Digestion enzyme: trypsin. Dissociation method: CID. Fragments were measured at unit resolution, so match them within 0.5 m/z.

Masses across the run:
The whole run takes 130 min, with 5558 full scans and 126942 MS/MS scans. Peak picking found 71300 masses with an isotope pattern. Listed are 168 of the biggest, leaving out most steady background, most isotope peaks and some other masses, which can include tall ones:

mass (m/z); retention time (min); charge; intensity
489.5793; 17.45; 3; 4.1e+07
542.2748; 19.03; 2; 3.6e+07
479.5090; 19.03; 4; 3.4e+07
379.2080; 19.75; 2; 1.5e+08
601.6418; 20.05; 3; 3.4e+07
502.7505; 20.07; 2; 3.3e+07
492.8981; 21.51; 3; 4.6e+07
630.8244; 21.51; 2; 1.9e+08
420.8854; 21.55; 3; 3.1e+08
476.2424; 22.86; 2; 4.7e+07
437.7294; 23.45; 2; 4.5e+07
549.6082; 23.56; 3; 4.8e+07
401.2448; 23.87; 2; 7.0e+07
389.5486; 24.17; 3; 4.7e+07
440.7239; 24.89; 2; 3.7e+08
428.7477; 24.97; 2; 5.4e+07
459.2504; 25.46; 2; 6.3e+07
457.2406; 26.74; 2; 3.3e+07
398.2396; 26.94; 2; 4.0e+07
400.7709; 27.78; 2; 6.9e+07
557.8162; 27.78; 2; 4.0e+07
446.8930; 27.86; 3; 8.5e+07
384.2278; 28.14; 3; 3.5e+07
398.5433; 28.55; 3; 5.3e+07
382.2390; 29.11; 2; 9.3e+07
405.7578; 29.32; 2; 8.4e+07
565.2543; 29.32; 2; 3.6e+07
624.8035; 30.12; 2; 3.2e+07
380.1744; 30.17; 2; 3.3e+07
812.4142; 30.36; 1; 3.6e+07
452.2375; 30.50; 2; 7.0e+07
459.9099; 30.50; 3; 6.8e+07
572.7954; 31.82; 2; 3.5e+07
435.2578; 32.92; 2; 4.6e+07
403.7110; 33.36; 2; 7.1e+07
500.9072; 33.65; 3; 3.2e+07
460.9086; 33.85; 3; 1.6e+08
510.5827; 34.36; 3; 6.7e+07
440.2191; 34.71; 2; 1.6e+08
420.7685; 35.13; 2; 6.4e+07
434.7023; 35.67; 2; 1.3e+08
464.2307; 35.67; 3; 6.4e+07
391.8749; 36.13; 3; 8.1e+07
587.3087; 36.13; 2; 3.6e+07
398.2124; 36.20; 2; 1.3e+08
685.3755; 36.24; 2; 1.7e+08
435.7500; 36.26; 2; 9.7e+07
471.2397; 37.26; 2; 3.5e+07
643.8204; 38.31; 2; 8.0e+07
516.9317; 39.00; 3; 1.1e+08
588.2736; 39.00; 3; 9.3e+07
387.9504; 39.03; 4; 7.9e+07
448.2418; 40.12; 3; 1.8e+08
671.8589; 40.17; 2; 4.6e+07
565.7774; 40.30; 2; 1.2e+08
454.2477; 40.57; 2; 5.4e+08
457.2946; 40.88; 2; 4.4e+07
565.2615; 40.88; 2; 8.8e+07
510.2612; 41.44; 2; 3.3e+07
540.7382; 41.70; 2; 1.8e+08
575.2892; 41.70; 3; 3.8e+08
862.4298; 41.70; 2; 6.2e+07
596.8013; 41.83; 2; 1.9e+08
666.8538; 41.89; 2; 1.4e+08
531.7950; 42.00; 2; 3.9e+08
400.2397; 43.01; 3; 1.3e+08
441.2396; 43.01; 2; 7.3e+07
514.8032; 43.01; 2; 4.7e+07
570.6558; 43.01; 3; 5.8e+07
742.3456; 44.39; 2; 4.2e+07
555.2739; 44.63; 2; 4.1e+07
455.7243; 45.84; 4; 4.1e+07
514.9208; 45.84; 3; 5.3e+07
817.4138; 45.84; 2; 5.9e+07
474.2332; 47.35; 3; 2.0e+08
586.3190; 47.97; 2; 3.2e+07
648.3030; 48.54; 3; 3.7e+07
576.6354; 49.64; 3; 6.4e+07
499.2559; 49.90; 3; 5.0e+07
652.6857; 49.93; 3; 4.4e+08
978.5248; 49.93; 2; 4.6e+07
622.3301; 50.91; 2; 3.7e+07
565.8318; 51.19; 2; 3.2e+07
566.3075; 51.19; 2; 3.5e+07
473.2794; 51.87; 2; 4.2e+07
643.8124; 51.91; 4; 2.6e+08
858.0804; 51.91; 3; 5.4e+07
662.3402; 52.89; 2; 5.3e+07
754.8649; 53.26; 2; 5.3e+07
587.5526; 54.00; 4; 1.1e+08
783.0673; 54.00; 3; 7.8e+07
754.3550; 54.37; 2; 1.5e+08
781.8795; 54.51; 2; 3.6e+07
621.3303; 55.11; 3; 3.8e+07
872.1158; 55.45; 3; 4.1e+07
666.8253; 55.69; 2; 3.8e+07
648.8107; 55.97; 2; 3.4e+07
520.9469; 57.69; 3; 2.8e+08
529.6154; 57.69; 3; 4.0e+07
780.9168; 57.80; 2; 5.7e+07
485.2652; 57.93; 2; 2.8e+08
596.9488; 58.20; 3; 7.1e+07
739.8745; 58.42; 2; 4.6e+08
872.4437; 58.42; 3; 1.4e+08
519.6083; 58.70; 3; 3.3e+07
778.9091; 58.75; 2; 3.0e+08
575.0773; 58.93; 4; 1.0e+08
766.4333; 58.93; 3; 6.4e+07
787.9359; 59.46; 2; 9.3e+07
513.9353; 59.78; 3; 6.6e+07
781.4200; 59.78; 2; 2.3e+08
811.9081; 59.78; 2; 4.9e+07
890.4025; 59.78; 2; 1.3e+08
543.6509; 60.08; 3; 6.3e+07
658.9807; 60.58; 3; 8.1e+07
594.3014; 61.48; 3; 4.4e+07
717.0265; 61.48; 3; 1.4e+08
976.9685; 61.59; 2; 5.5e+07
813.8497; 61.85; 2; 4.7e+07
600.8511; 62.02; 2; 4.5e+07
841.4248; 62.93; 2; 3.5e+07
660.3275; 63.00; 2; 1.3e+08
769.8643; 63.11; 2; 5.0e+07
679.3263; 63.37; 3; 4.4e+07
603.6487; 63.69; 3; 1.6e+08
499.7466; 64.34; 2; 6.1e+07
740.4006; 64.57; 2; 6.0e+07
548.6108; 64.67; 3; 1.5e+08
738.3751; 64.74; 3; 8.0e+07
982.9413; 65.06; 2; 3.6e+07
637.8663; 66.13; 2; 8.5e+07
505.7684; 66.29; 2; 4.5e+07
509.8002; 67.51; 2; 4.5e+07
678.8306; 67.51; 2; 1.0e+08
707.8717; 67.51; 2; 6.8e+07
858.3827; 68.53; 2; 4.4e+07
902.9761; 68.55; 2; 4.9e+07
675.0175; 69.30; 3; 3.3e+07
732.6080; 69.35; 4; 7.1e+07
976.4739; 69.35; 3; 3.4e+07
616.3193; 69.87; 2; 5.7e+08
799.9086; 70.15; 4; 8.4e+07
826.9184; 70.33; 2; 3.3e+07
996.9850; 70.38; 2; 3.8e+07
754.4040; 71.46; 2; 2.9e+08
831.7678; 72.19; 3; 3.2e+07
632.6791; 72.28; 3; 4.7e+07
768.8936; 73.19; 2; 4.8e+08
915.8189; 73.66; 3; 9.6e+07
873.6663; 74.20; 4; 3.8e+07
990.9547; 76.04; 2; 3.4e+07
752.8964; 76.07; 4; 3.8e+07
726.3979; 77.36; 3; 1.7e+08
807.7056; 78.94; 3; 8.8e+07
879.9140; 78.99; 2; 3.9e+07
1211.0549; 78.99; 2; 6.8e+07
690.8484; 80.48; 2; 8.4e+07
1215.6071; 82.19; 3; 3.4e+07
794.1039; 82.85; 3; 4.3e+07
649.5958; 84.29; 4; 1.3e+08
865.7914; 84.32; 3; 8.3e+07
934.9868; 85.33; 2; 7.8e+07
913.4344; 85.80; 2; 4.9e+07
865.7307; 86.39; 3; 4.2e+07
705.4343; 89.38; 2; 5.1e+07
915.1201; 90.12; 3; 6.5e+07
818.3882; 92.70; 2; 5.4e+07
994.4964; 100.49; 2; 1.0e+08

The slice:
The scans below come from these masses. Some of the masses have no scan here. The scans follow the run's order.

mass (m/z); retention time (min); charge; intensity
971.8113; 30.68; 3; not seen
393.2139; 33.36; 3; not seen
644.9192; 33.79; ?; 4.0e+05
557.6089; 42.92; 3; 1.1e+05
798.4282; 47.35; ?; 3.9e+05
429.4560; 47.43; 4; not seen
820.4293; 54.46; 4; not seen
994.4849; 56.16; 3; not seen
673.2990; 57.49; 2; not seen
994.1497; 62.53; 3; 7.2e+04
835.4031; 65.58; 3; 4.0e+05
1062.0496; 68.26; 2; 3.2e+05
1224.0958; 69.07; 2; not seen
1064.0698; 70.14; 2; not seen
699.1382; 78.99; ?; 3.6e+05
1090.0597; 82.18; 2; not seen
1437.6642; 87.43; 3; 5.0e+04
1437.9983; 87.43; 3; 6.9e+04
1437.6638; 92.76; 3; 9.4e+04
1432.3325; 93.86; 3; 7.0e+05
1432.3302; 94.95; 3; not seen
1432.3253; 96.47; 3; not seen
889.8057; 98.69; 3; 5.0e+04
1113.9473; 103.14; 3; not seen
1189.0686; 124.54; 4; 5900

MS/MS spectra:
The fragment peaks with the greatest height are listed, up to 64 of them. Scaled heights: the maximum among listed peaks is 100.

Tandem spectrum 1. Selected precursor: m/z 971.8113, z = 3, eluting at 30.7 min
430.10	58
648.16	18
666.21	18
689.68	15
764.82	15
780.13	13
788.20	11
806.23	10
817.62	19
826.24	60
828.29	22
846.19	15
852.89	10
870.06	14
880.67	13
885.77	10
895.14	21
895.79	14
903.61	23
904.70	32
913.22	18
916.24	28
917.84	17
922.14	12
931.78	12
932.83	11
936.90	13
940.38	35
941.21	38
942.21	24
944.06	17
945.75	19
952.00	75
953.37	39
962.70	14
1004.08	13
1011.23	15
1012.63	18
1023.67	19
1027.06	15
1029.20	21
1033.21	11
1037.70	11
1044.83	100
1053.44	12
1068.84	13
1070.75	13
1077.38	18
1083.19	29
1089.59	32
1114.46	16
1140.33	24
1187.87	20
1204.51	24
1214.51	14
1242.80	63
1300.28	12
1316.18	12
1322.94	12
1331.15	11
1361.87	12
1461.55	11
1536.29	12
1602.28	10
Assigned peaks: y4 (430.10), b15++ (788.20), y8 (826.24), b16++ (852.89), y17++ (913.22), b17++ (916.24), y9 (940.38), b18++ (952.00), y19-H2O++ (1004.08), y10 (1011.23), b20++ (1044.83), y20++ (1077.38), b11 (1089.59), b12 (1204.51), b24++ (1242.80), b14 (1461.55)
Peptide call: PRPAPAIGEAEDKENQQAANGPNQPSAR
Posterior probability: 0.90

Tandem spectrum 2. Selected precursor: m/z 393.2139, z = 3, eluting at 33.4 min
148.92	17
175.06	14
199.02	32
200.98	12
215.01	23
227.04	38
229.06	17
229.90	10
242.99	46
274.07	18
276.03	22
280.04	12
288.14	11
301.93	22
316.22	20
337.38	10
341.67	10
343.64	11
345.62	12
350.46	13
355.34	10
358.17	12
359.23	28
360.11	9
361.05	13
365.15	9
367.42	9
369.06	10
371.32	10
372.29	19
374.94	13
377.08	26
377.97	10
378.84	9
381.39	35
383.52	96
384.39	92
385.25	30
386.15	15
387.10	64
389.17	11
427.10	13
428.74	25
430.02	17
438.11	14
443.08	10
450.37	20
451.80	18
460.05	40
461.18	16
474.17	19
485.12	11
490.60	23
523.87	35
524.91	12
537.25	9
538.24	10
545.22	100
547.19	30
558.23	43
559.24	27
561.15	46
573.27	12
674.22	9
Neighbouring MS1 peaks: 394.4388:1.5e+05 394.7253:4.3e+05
Assigned peaks: y1 (175.06), y5++ (274.07), y2 (276.03), b5++ (316.22), a3 (361.05), prec-H2O+++ (387.10), y3 or b3 (389.17), b8++ (451.80), y4 or y8++ (460.05), y9++ (523.87), y5 (547.19)
Peptide call: MKEELSALTR
Posterior probability: 0.98

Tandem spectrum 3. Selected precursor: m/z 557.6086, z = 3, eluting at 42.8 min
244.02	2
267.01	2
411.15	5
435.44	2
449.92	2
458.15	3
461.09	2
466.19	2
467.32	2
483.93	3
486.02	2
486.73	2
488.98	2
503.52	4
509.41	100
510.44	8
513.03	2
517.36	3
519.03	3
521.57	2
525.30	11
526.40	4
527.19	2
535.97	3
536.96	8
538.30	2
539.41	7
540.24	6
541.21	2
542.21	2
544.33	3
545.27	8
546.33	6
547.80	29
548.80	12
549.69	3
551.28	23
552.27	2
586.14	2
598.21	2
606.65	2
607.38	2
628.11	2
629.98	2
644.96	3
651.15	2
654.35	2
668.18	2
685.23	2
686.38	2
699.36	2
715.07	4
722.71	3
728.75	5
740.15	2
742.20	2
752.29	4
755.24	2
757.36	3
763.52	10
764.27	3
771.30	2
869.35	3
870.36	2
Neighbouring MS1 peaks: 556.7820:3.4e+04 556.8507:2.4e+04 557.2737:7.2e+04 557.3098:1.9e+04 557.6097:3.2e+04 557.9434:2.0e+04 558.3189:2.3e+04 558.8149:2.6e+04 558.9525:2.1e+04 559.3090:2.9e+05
Assigned peaks: y3 (458.15), y12+++ (509.41), prec-H2O+++ (551.28), y5 (686.38), y12++ (763.52), b7 (771.30)
Peptide call: GSPQYTHVNEVWPR with an M+1 precursor
Posterior probability: 0.75
Close rivals: KALYFEYTDGTFSK with an M+1 precursor (confidence 0.05)
More than one peptide fits the precursor and some of the fragments.

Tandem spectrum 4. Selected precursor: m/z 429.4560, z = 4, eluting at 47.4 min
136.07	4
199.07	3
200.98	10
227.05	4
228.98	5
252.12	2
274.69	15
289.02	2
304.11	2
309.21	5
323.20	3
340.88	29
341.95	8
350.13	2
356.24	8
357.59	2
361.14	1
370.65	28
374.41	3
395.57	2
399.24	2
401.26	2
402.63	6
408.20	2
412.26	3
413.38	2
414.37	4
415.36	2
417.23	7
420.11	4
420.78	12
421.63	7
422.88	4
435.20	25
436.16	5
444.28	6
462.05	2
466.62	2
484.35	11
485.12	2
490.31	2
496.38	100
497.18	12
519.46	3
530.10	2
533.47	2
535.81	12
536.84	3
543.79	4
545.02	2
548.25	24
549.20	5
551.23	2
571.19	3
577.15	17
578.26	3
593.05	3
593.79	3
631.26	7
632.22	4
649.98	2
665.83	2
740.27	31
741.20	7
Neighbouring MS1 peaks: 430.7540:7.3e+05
Assigned peaks: immonium Y (136.07), a2 (200.98), b2 (228.98), y7++ (484.35), y11+++ (496.38), y8++ (535.81)
Peptide call: DIRPYCYWDAEKR
Posterior probability: 0.99

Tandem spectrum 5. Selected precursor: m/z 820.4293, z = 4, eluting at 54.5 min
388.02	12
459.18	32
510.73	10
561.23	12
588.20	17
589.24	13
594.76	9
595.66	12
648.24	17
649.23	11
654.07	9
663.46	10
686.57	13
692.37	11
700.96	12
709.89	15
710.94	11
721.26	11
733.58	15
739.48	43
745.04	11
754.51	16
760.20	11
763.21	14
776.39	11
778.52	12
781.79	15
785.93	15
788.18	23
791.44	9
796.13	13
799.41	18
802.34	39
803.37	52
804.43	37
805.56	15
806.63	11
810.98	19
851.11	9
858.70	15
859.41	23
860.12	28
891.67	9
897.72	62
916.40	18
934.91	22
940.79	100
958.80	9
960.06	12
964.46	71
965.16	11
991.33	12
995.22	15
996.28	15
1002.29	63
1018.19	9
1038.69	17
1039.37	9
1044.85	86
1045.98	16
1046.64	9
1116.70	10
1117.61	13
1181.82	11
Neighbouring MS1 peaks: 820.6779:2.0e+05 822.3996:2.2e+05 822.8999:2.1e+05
Assigned peaks: y3 (388.02), y4 (459.18), y5 (588.20), b7-NH3 (776.39), b27+++ (897.72), y8 (916.40), b28+++ (940.79), b29+++ (964.46), y21++ (1044.85), b24++ (1181.82)
Peptide call: KKPTPIQLN[Deamidated]PAPDGSAVNGTSSAETNLEALQK with an M+1 precursor
Posterior probability: 0.35
Close rivals: KKPTPIQLNPAPDGSAVN[Deamidated]GTSSAETNLEALQK with an M+1 precursor (confidence 0.25); KKPTPIQ[Deamidated]LN[Deamidated]PAPDGSAVNGTSSAETNLEALQK (confidence 0.10); KKPTPIQLN[Deamidated]PAPDGSAVN[Deamidated]GTSSAETNLEALQK (confidence 0.05)

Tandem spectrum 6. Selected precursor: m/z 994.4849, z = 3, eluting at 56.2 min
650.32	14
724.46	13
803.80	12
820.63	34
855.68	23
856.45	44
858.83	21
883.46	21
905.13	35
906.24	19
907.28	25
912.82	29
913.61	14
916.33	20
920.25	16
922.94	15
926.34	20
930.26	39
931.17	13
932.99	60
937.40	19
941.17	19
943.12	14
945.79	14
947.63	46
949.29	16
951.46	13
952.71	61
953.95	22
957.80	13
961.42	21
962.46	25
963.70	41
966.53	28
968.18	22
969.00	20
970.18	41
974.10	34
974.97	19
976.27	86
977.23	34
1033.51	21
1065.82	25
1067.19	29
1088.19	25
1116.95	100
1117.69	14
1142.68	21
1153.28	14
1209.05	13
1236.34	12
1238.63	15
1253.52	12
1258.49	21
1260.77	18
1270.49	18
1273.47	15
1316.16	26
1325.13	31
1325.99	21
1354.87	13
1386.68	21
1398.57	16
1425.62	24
Assigned peaks: y16++ (820.63), y17++ (856.45), y9 (916.33), y27+++ (932.99), b20++ (1033.51), y22++ (1116.95), b12-NH3 (1253.52), y25++ (1260.77), b12 (1270.49), y26++ (1325.13), b27++ (1354.87), y27++ (1398.57)
Peptide call: ANFEDTATYSAVATNSHGQ[Deamidated]VSTNAAVVVR
Posterior probability: 0.20
Close rivals: ANFEDTATYSAVATN[Deamidated]SHGQVSTNAAVVVR (confidence 0.20); ANFEDTATYSAVATNSHGQVSTNAAVVVR with an M+1 precursor (confidence 0.15)

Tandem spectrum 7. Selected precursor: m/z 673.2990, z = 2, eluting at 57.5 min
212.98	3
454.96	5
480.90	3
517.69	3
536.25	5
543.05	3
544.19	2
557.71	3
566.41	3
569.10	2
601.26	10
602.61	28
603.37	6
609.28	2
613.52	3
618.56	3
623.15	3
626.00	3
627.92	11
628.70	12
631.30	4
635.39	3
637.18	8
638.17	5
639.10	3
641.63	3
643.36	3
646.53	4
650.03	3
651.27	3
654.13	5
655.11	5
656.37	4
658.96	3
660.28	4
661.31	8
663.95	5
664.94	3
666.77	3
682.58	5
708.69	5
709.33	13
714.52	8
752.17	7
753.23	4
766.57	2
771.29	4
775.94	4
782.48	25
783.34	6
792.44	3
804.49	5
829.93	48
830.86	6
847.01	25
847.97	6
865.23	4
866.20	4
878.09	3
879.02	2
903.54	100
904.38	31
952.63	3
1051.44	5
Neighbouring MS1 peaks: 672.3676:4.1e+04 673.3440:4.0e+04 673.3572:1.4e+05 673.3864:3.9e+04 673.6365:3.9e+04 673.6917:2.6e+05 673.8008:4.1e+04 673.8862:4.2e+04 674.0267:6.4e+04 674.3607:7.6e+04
Assigned peaks: y5 (637.18), b6 (709.33), y6 (752.17), y6 isotope (753.23), y9 (1051.44)
Peptide call: FFGEIDPSM[Oxidation]MR
Posterior probability: 0.50
Close rivals: FFGEIDPSMM[Oxidation]R (confidence 0.35)
These differ only in where the modification sits.

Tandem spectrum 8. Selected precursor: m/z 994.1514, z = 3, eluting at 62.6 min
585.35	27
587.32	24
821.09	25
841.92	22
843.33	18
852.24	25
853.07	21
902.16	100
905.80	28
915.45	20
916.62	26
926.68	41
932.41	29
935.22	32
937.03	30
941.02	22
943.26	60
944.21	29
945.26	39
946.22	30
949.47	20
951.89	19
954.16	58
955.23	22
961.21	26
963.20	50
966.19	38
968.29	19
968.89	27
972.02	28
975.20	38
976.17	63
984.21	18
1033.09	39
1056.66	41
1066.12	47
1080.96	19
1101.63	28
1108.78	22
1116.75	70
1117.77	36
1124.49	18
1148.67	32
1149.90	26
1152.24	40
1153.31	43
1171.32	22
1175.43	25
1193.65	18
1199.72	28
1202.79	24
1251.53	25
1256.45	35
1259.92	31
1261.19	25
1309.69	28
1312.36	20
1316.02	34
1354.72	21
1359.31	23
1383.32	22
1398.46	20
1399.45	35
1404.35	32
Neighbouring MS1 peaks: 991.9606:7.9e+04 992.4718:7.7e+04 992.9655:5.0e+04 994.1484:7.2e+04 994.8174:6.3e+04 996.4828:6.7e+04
Assigned peaks: y18++ (905.80), y9 (916.62), y19++ (941.02), b20++ (1033.09), y21++ (1066.12), y22++ (1116.75), y23++ (1152.24), b11 (1171.32), y24++ (1202.79), y25++ (1259.92), y27++ (1398.46)
Peptide call: ANFEDTATYSAVATNSHGQVSTNAAVVVR
Posterior probability: 0.90

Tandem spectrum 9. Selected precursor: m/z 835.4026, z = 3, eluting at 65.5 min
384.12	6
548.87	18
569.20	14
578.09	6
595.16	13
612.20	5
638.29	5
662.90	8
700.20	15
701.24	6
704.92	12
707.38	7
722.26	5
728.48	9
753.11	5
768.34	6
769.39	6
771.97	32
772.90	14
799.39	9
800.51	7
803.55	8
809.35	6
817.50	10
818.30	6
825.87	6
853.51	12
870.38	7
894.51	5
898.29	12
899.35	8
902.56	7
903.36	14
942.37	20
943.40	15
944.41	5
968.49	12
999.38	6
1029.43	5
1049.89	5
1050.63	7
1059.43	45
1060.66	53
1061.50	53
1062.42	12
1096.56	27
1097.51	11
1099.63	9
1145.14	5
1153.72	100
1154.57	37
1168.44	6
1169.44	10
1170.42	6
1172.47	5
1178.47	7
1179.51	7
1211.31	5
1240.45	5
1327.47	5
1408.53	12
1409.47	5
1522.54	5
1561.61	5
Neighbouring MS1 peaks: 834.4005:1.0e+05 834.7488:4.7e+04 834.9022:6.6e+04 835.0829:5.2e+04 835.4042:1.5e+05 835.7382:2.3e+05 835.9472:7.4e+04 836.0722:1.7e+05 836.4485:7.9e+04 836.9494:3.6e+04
Assigned peaks: b4 (384.12), y9++ (548.87), y4 (569.20), y5 (700.20), y5 isotope (701.24), b13++ (704.92), y12++ (707.38), y6 (799.39), b16++ (853.51), y7 (870.38), b17++ (903.36), b18++ (968.49), y8 (999.38), b19++ (1049.89), y18++ (1060.66), y9 or y19++ (1096.56), b20++ (1099.63), y20++ (1153.72), b11 (1178.47), y10 (1211.31), b13 (1408.53), b13 isotope (1409.47)
Peptide call: VVNAPIFHVNSDDPEAVMYVC[Carbamidomethyl]K
Posterior probability: 0.99

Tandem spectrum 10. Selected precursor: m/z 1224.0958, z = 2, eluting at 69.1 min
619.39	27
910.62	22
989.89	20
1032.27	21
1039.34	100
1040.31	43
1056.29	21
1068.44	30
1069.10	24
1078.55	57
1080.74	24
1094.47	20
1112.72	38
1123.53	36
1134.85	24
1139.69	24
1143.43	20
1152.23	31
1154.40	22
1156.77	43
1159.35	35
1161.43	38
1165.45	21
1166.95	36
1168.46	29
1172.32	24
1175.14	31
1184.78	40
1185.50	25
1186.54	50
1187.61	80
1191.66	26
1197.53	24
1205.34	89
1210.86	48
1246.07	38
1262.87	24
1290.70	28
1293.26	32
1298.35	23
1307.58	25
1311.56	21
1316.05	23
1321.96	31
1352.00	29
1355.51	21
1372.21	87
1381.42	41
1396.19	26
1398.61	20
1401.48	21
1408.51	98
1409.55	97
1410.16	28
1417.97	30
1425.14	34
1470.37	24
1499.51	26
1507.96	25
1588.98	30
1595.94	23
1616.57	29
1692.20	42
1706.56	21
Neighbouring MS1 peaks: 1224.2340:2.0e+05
Assigned peaks: y18++ (1032.27), y9 (1039.34), y9 isotope (1040.31), y10 (1154.40), b13 (1408.51), b13 isotope (1409.55), y13 (1470.37), b15-H2O (1616.57), y15 (1706.56)
Peptide call: VVNAPIFHVNSDDPEAVMYVCK
Posterior probability: 0.25

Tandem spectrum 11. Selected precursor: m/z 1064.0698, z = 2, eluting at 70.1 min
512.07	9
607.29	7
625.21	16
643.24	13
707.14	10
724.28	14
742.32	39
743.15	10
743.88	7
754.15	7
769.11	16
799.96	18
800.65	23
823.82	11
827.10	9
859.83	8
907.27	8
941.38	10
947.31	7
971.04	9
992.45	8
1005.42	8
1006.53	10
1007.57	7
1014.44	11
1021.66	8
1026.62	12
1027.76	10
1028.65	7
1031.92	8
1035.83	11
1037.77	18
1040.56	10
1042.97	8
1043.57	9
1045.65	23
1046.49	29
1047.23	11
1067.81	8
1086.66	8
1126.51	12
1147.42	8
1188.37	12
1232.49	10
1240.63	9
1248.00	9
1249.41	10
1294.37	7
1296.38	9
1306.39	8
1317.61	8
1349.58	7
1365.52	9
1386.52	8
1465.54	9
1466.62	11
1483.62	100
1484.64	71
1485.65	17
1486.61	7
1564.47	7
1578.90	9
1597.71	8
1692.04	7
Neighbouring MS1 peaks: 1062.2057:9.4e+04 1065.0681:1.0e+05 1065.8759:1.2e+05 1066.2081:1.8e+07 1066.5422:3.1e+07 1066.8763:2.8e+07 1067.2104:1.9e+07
Assigned peaks: b5-H2O (512.07), b6-H2O (625.21), b6 (643.24), y15++ (742.32), y18++ (907.27), y10 (1046.49), y11 (1147.42), y14 (1386.52), b16 or y15-H2O (1465.54), y15-NH3 (1466.62), y15 (1483.62), y15 isotope (1484.64), b17 (1578.90)
Peptide call: TVLSELPPAATGSGLAINVC[Carbamidomethyl]R with an M+1 precursor
Posterior probability: 0.90

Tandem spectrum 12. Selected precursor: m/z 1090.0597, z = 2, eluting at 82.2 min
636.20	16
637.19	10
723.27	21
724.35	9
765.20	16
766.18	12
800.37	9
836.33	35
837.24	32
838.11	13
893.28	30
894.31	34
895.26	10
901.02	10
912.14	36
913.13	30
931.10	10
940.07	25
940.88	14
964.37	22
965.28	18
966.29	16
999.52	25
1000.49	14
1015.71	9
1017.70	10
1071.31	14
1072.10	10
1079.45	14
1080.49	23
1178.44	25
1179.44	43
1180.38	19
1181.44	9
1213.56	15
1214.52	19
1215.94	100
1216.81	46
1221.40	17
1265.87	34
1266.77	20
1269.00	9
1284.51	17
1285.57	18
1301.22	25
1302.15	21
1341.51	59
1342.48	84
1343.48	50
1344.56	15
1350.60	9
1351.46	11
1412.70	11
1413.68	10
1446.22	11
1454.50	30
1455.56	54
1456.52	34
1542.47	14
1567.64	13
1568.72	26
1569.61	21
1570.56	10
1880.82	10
Assigned peaks: y5 (637.19), b7 (723.27), b7 isotope (724.35), b8 (836.33), y8 (894.31), y8 isotope (895.26), y9 (965.28), b9 (999.52), b9 isotope (1000.49), y11 (1179.44), y11 isotope (1180.38), b11 (1213.56), b12 (1284.51), b13 (1341.51), y12 (1342.48), y12 isotope (1343.48), b14 (1412.70), b14 isotope (1413.68), y13 (1455.56), y13 isotope (1456.52), y14 (1568.72), y14 isotope (1569.61)
Peptide call: IGQPTLLLYVDAGAETMTQ[Deamidated]R with an M+1 precursor
Posterior probability: 0.55
Close rivals: IGQ[Deamidated]PTLLLYVDAGAETMTQR with an M+1 precursor (confidence 0.35)

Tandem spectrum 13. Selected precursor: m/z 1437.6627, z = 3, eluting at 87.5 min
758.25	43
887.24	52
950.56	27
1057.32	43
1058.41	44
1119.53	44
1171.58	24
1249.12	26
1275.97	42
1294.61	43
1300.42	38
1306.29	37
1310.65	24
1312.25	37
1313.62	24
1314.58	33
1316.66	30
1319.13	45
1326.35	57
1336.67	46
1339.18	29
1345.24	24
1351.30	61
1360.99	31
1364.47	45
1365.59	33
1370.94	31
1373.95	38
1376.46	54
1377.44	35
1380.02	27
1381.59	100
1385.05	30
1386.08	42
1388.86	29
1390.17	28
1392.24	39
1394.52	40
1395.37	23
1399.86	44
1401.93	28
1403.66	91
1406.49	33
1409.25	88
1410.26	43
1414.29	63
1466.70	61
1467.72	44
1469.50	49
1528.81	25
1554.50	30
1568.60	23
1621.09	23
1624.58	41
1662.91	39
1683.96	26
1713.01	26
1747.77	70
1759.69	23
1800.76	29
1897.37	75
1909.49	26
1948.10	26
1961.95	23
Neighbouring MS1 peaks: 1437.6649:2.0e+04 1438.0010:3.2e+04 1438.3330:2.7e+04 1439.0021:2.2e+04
Assigned peaks: y7 (758.25), y8 (887.24), y18++ (950.56), y10 (1057.32), y38-H2O+++ or y38-NH3+++ (1388.86), b12 or y38+++ (1394.52), y14 (1466.70), y14 isotope (1467.72), b28-H2O++ (1554.50), y30-H2O++ (1621.09), y16 (1624.58), b31++ (1713.01), y32++ (1747.77), y35++ (1897.37), y36++ (1961.95)
Peptide call: EMQENDASM[Oxidation]QN[Deamidated]VVFDYLHATAFQGTPLAQAVEGPSENVR
Posterior probability: 0.20
Close rivals: EMQEN[Deamidated]DASM[Oxidation]QNVVFDYLHATAFQGTPLAQAVEGPSENVR (confidence 0.15); EMQENDASM[Oxidation]QNVVFDYLHATAFQGTPLAQ[Deamidated]AVEGPSENVR (confidence 0.15); EMQENDASM[Oxidation]Q[Deamidated]NVVFDYLHATAFQGTPLAQAVEGPSENVR (confidence 0.10)
These differ only in where the modification sits.

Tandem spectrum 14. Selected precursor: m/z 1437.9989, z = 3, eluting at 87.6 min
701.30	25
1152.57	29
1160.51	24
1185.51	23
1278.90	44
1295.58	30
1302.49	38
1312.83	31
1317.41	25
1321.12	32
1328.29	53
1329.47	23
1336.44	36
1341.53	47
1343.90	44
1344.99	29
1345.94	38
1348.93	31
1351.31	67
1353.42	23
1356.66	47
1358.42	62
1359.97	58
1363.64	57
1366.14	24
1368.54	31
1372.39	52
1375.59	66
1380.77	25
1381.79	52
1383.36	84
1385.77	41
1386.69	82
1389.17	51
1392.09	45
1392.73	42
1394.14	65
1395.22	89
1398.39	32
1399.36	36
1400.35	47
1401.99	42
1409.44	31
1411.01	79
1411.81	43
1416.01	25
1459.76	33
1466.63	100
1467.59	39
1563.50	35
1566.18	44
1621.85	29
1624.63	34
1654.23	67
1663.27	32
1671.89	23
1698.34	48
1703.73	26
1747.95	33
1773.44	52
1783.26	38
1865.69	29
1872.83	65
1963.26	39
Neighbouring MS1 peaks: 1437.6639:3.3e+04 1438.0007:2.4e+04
Assigned peaks: y6 (701.30), a10 (1152.57), y11 (1185.51), b23++ (1343.90), y37+++ (1351.31), b24++ (1372.39), y27++ (1459.76), y14 (1466.63), y14 isotope (1467.59), b28++ (1563.50), y29++ (1566.18), y16 (1624.63), b30++ (1663.27), y31++ or b31-H2O++ (1703.73), y33++ (1783.26)
Peptide call: EMQENDASM[Oxidation]QNVVFDYLHATAFQ[Deamidated]GTPLAQAVEGPSENVR with an M+1 precursor
Posterior probability: 0.45
Close rivals: EMQEN[Deamidated]DASM[Oxidation]QNVVFDYLHATAFQGTPLAQAVEGPSENVR with an M+1 precursor (confidence 0.10)

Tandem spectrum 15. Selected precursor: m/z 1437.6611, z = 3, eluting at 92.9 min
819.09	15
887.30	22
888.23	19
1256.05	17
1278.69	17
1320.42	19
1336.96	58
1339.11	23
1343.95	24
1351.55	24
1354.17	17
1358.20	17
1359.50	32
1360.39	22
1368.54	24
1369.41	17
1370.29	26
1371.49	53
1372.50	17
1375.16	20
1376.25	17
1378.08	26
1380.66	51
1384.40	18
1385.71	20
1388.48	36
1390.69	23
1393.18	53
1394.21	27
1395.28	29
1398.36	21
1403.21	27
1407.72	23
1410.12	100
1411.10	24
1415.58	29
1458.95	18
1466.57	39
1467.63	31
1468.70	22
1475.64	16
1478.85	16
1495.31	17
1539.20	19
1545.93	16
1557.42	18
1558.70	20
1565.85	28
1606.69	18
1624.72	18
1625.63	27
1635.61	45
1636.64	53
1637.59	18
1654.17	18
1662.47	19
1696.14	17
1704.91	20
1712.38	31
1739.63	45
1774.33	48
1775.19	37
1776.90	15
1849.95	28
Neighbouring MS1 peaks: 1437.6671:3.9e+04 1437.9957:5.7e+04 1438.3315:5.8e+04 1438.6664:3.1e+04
Assigned peaks: y8 (887.30), y24++ (1278.69), b23++ (1343.95), y26++ (1410.12), y14 (1466.57), y14 isotope (1467.63), b13-NH3 (1475.64), y29++ (1565.85), y16 (1624.72), b31++ (1712.38), y33++ (1774.33), b32++ (1776.90)
Peptide call: EM[Oxidation]QENDASMQNVVFDYLHATAFQGTPLAQAVEGPSENVR with an M+1 precursor
Posterior probability: 0.55

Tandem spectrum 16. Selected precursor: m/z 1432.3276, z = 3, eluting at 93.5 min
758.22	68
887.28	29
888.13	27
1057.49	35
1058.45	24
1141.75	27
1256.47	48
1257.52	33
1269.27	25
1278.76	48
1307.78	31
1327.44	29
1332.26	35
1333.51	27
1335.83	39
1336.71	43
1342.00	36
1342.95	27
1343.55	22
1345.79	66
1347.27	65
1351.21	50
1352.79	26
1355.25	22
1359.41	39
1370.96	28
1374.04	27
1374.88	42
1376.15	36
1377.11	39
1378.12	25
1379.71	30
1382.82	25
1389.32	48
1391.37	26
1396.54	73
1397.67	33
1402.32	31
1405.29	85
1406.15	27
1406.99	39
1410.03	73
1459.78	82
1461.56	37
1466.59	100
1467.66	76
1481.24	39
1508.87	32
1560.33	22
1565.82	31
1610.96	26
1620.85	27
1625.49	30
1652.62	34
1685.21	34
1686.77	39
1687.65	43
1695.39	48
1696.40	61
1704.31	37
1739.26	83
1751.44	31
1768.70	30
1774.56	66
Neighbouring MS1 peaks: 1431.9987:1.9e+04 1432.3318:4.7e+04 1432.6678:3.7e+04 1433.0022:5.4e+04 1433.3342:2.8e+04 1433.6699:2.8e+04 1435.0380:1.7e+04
Assigned peaks: y7 (758.22), y8 (887.28), y10 (1057.49), y10 isotope (1058.45), b23++ (1335.83), y25++ (1336.71), y37+++ (1345.79), b24-H2O++ (1355.25), y38+++ (1389.32), y26++ (1410.03), y27++ (1459.78), y16 (1625.49), y32++ (1739.26)
Peptide call: EMQENDASMQNVVFDYLHATAFQGTPLAQ[Deamidated]AVEGPSENVR
Posterior probability: 0.45
Close rivals: EMQENDASMQNVVFDYLHATAFQGTPLAQAVEGPSEN[Deamidated]VR (confidence 0.20); EMQENDASMQNVVFDYLHATAFQGTPLAQAVEGPSENVR with an M+1 precursor (confidence 0.05); EMQENDASMQNVVFDYLHATAFQ[Deamidated]GTPLAQAVEGPSENVR (confidence 0.05)

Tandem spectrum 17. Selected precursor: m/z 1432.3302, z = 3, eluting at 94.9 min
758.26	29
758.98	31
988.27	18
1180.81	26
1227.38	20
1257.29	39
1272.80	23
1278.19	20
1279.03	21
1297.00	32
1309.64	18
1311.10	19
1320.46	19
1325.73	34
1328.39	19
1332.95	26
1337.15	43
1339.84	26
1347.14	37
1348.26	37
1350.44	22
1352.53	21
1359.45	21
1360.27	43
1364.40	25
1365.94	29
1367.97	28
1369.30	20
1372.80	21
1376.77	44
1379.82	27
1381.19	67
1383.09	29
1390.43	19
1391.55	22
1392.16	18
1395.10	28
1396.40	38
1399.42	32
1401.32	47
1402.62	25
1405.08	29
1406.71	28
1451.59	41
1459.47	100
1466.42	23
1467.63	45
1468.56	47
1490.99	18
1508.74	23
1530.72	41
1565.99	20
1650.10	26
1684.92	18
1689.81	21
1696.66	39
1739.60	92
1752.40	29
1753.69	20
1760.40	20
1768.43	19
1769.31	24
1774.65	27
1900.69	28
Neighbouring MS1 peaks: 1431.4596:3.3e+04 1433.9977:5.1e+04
Assigned peaks: y7 (758.26), y12 (1257.29), b11 (1278.19), y24++ (1279.03), y25++ (1337.15), y13-H2O (1352.53), b12-H2O (1359.45), b24++ (1364.40), y27++ or b13-NH3 (1459.47), y14 (1467.63), y14 isotope (1468.56), y29++ (1565.99), y32++ (1739.60), y17 (1753.69), b32-H2O++ (1760.40), b32++ (1769.31), y33++ (1774.65), y18 (1900.69)
Peptide call: EMQENDASMQNVVFDYLHATAFQGTPLAQ[Deamidated]AVEGPSENVR
Posterior probability: 0.60
Close rivals: EMQENDASMQNVVFDYLHATAFQGTPLAQAVEGPSEN[Deamidated]VR (confidence 0.10)
These differ only in where the modification sits.

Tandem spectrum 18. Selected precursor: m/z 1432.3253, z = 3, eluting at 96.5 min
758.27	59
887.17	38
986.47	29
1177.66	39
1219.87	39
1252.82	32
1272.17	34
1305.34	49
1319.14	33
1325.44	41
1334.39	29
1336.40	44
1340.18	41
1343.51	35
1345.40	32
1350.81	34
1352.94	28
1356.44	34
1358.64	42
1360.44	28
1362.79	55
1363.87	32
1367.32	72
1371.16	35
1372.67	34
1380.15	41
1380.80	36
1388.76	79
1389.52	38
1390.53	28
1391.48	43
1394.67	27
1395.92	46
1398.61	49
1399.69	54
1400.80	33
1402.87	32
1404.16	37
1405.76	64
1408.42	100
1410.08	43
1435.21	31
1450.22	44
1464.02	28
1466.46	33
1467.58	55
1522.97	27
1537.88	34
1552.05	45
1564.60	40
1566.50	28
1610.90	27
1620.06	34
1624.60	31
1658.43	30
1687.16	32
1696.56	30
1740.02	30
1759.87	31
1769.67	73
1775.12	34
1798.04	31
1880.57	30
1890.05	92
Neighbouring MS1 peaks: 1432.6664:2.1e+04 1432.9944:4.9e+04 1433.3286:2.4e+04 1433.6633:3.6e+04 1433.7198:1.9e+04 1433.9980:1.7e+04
Assigned peaks: y7 (758.27), y9 (986.47), b12-NH3 (1360.44), y26++ (1410.08), y14 (1467.58), y29++ (1566.50), b29-H2O++ (1610.90), b29++ (1620.06), b32++ (1769.67), y33++ (1775.12), b33++ (1798.04), b35++ (1890.05)
Peptide call: EMQENDASMQNVVFDYLHATAFQGTPLAQ[Deamidated]AVEGPSENVR
Posterior probability: 0.30
Close rivals: EMQENDASMQN[Deamidated]VVFDYLHATAFQGTPLAQAVEGPSENVR (confidence 0.25); EMQENDASMQNVVFDYLHATAFQ[Deamidated]GTPLAQAVEGPSENVR (confidence 0.10); EMQENDASMQ[Deamidated]NVVFDYLHATAFQGTPLAQAVEGPSENVR (confidence 0.05)
These differ only in where the modification sits.

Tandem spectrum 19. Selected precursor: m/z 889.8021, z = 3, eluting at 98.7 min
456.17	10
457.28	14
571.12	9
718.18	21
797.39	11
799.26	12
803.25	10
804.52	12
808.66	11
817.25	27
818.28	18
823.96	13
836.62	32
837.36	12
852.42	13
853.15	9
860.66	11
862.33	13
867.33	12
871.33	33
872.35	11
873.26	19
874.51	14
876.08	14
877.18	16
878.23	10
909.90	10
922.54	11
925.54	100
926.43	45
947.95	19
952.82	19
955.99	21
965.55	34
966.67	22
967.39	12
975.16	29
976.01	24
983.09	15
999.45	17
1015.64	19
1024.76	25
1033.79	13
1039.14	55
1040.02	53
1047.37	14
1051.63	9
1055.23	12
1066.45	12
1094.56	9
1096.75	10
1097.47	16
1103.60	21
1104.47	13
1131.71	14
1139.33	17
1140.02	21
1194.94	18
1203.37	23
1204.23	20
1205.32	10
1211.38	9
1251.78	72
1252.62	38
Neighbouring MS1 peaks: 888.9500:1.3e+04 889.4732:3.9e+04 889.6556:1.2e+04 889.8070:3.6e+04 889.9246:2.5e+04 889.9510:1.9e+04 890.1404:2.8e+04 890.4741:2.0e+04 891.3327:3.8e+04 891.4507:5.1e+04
Assigned peaks: y16++ (877.18), b16++ (909.90), y17++ (925.54), y18++ (975.16), y19++ (1039.14), b19++ (1051.63), y20++ (1103.60), y21++ (1139.33)
Peptide call: FIEAEQVPELEAVLHLVIASSDTR with an M+1 precursor
Posterior probability: 0.35

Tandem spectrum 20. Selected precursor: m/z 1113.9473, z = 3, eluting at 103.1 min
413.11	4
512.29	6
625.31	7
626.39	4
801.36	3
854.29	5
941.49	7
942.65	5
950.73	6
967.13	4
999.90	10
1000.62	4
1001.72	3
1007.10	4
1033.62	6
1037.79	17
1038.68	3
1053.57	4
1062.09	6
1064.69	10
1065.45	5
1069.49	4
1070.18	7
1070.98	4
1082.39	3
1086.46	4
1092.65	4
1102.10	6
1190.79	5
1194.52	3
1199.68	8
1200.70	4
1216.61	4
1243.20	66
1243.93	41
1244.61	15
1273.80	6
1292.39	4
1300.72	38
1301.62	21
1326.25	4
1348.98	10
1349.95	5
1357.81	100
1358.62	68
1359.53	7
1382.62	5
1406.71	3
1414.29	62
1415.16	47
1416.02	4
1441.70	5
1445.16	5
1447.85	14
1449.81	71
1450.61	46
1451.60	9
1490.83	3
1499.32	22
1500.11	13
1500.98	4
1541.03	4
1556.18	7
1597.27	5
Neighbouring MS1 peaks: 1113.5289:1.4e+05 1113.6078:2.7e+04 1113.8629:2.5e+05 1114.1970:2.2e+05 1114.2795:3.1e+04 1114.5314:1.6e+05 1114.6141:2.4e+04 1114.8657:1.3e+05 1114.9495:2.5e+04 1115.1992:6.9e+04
Assigned peaks: none
Peptide call: no confident match

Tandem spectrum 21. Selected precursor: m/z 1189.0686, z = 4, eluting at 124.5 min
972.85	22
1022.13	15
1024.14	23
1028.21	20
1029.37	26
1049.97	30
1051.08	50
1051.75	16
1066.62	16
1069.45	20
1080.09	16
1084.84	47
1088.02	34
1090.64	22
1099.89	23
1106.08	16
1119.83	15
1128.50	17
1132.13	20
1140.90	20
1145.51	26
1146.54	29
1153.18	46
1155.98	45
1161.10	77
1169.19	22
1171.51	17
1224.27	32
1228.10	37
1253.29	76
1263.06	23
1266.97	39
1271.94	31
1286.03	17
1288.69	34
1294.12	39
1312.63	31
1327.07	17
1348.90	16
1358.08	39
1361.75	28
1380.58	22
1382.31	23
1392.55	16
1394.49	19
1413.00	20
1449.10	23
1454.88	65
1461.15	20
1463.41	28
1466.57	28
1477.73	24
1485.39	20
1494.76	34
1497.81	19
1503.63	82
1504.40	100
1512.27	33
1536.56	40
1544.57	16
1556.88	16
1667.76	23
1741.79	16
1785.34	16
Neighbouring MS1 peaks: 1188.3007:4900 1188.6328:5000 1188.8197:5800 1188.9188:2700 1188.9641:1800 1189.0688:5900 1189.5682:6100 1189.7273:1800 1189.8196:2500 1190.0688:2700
Assigned peaks: none
Peptide call: no reliable match

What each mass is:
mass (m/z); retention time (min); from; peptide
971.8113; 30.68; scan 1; PRPAPAIGEAEDKENQQAANGPNQPSAR
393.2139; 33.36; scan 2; MKEELSALTR
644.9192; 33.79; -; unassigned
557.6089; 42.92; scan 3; GSPQYTHVNEVWPR with an M+1 precursor (uncertain)
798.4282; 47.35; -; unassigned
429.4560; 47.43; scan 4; DIRPYCYWDAEKR
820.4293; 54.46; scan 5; KKPTPIQLN[Deamidated]PAPDGSAVNGTSSAETNLEALQK with an M+1 precursor (only a guess)
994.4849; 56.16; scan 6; ANFEDTATYSAVATNSHGQ[Deamidated]VSTNAAVVVR (only a guess)
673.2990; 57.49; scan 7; FFGEIDPSM[Oxidation]MR (site uncertain)
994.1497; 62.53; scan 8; ANFEDTATYSAVATNSHGQVSTNAAVVVR
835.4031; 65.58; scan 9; VVNAPIFHVNSDDPEAVMYVC[Carbamidomethyl]K
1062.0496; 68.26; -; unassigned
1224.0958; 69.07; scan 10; VVNAPIFHVNSDDPEAVMYVCK (only a guess)
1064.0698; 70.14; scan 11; TVLSELPPAATGSGLAINVC[Carbamidomethyl]R with an M+1 precursor
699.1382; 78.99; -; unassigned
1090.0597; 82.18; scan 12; IGQPTLLLYVDAGAETMTQ[Deamidated]R with an M+1 precursor (uncertain)
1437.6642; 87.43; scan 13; EMQENDASM[Oxidation]QN[Deamidated]VVFDYLHATAFQGTPLAQAVEGPSENVR (only a guess)
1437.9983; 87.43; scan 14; EMQENDASM[Oxidation]QNVVFDYLHATAFQ[Deamidated]GTPLAQAVEGPSENVR with an M+1 precursor (only a guess)
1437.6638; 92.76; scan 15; EM[Oxidation]QENDASMQNVVFDYLHATAFQGTPLAQAVEGPSENVR with an M+1 precursor (uncertain)
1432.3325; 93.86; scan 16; EMQENDASMQNVVFDYLHATAFQGTPLAQ[Deamidated]AVEGPSENVR (only a guess)
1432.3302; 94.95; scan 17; EMQENDASMQNVVFDYLHATAFQGTPLAQ[Deamidated]AVEGPSENVR (uncertain)
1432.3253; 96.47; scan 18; EMQENDASMQNVVFDYLHATAFQGTPLAQ[Deamidated]AVEGPSENVR (only a guess)
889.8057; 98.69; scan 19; FIEAEQVPELEAVLHLVIASSDTR with an M+1 precursor (only a guess)
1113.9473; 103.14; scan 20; unassigned
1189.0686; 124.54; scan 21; unassigned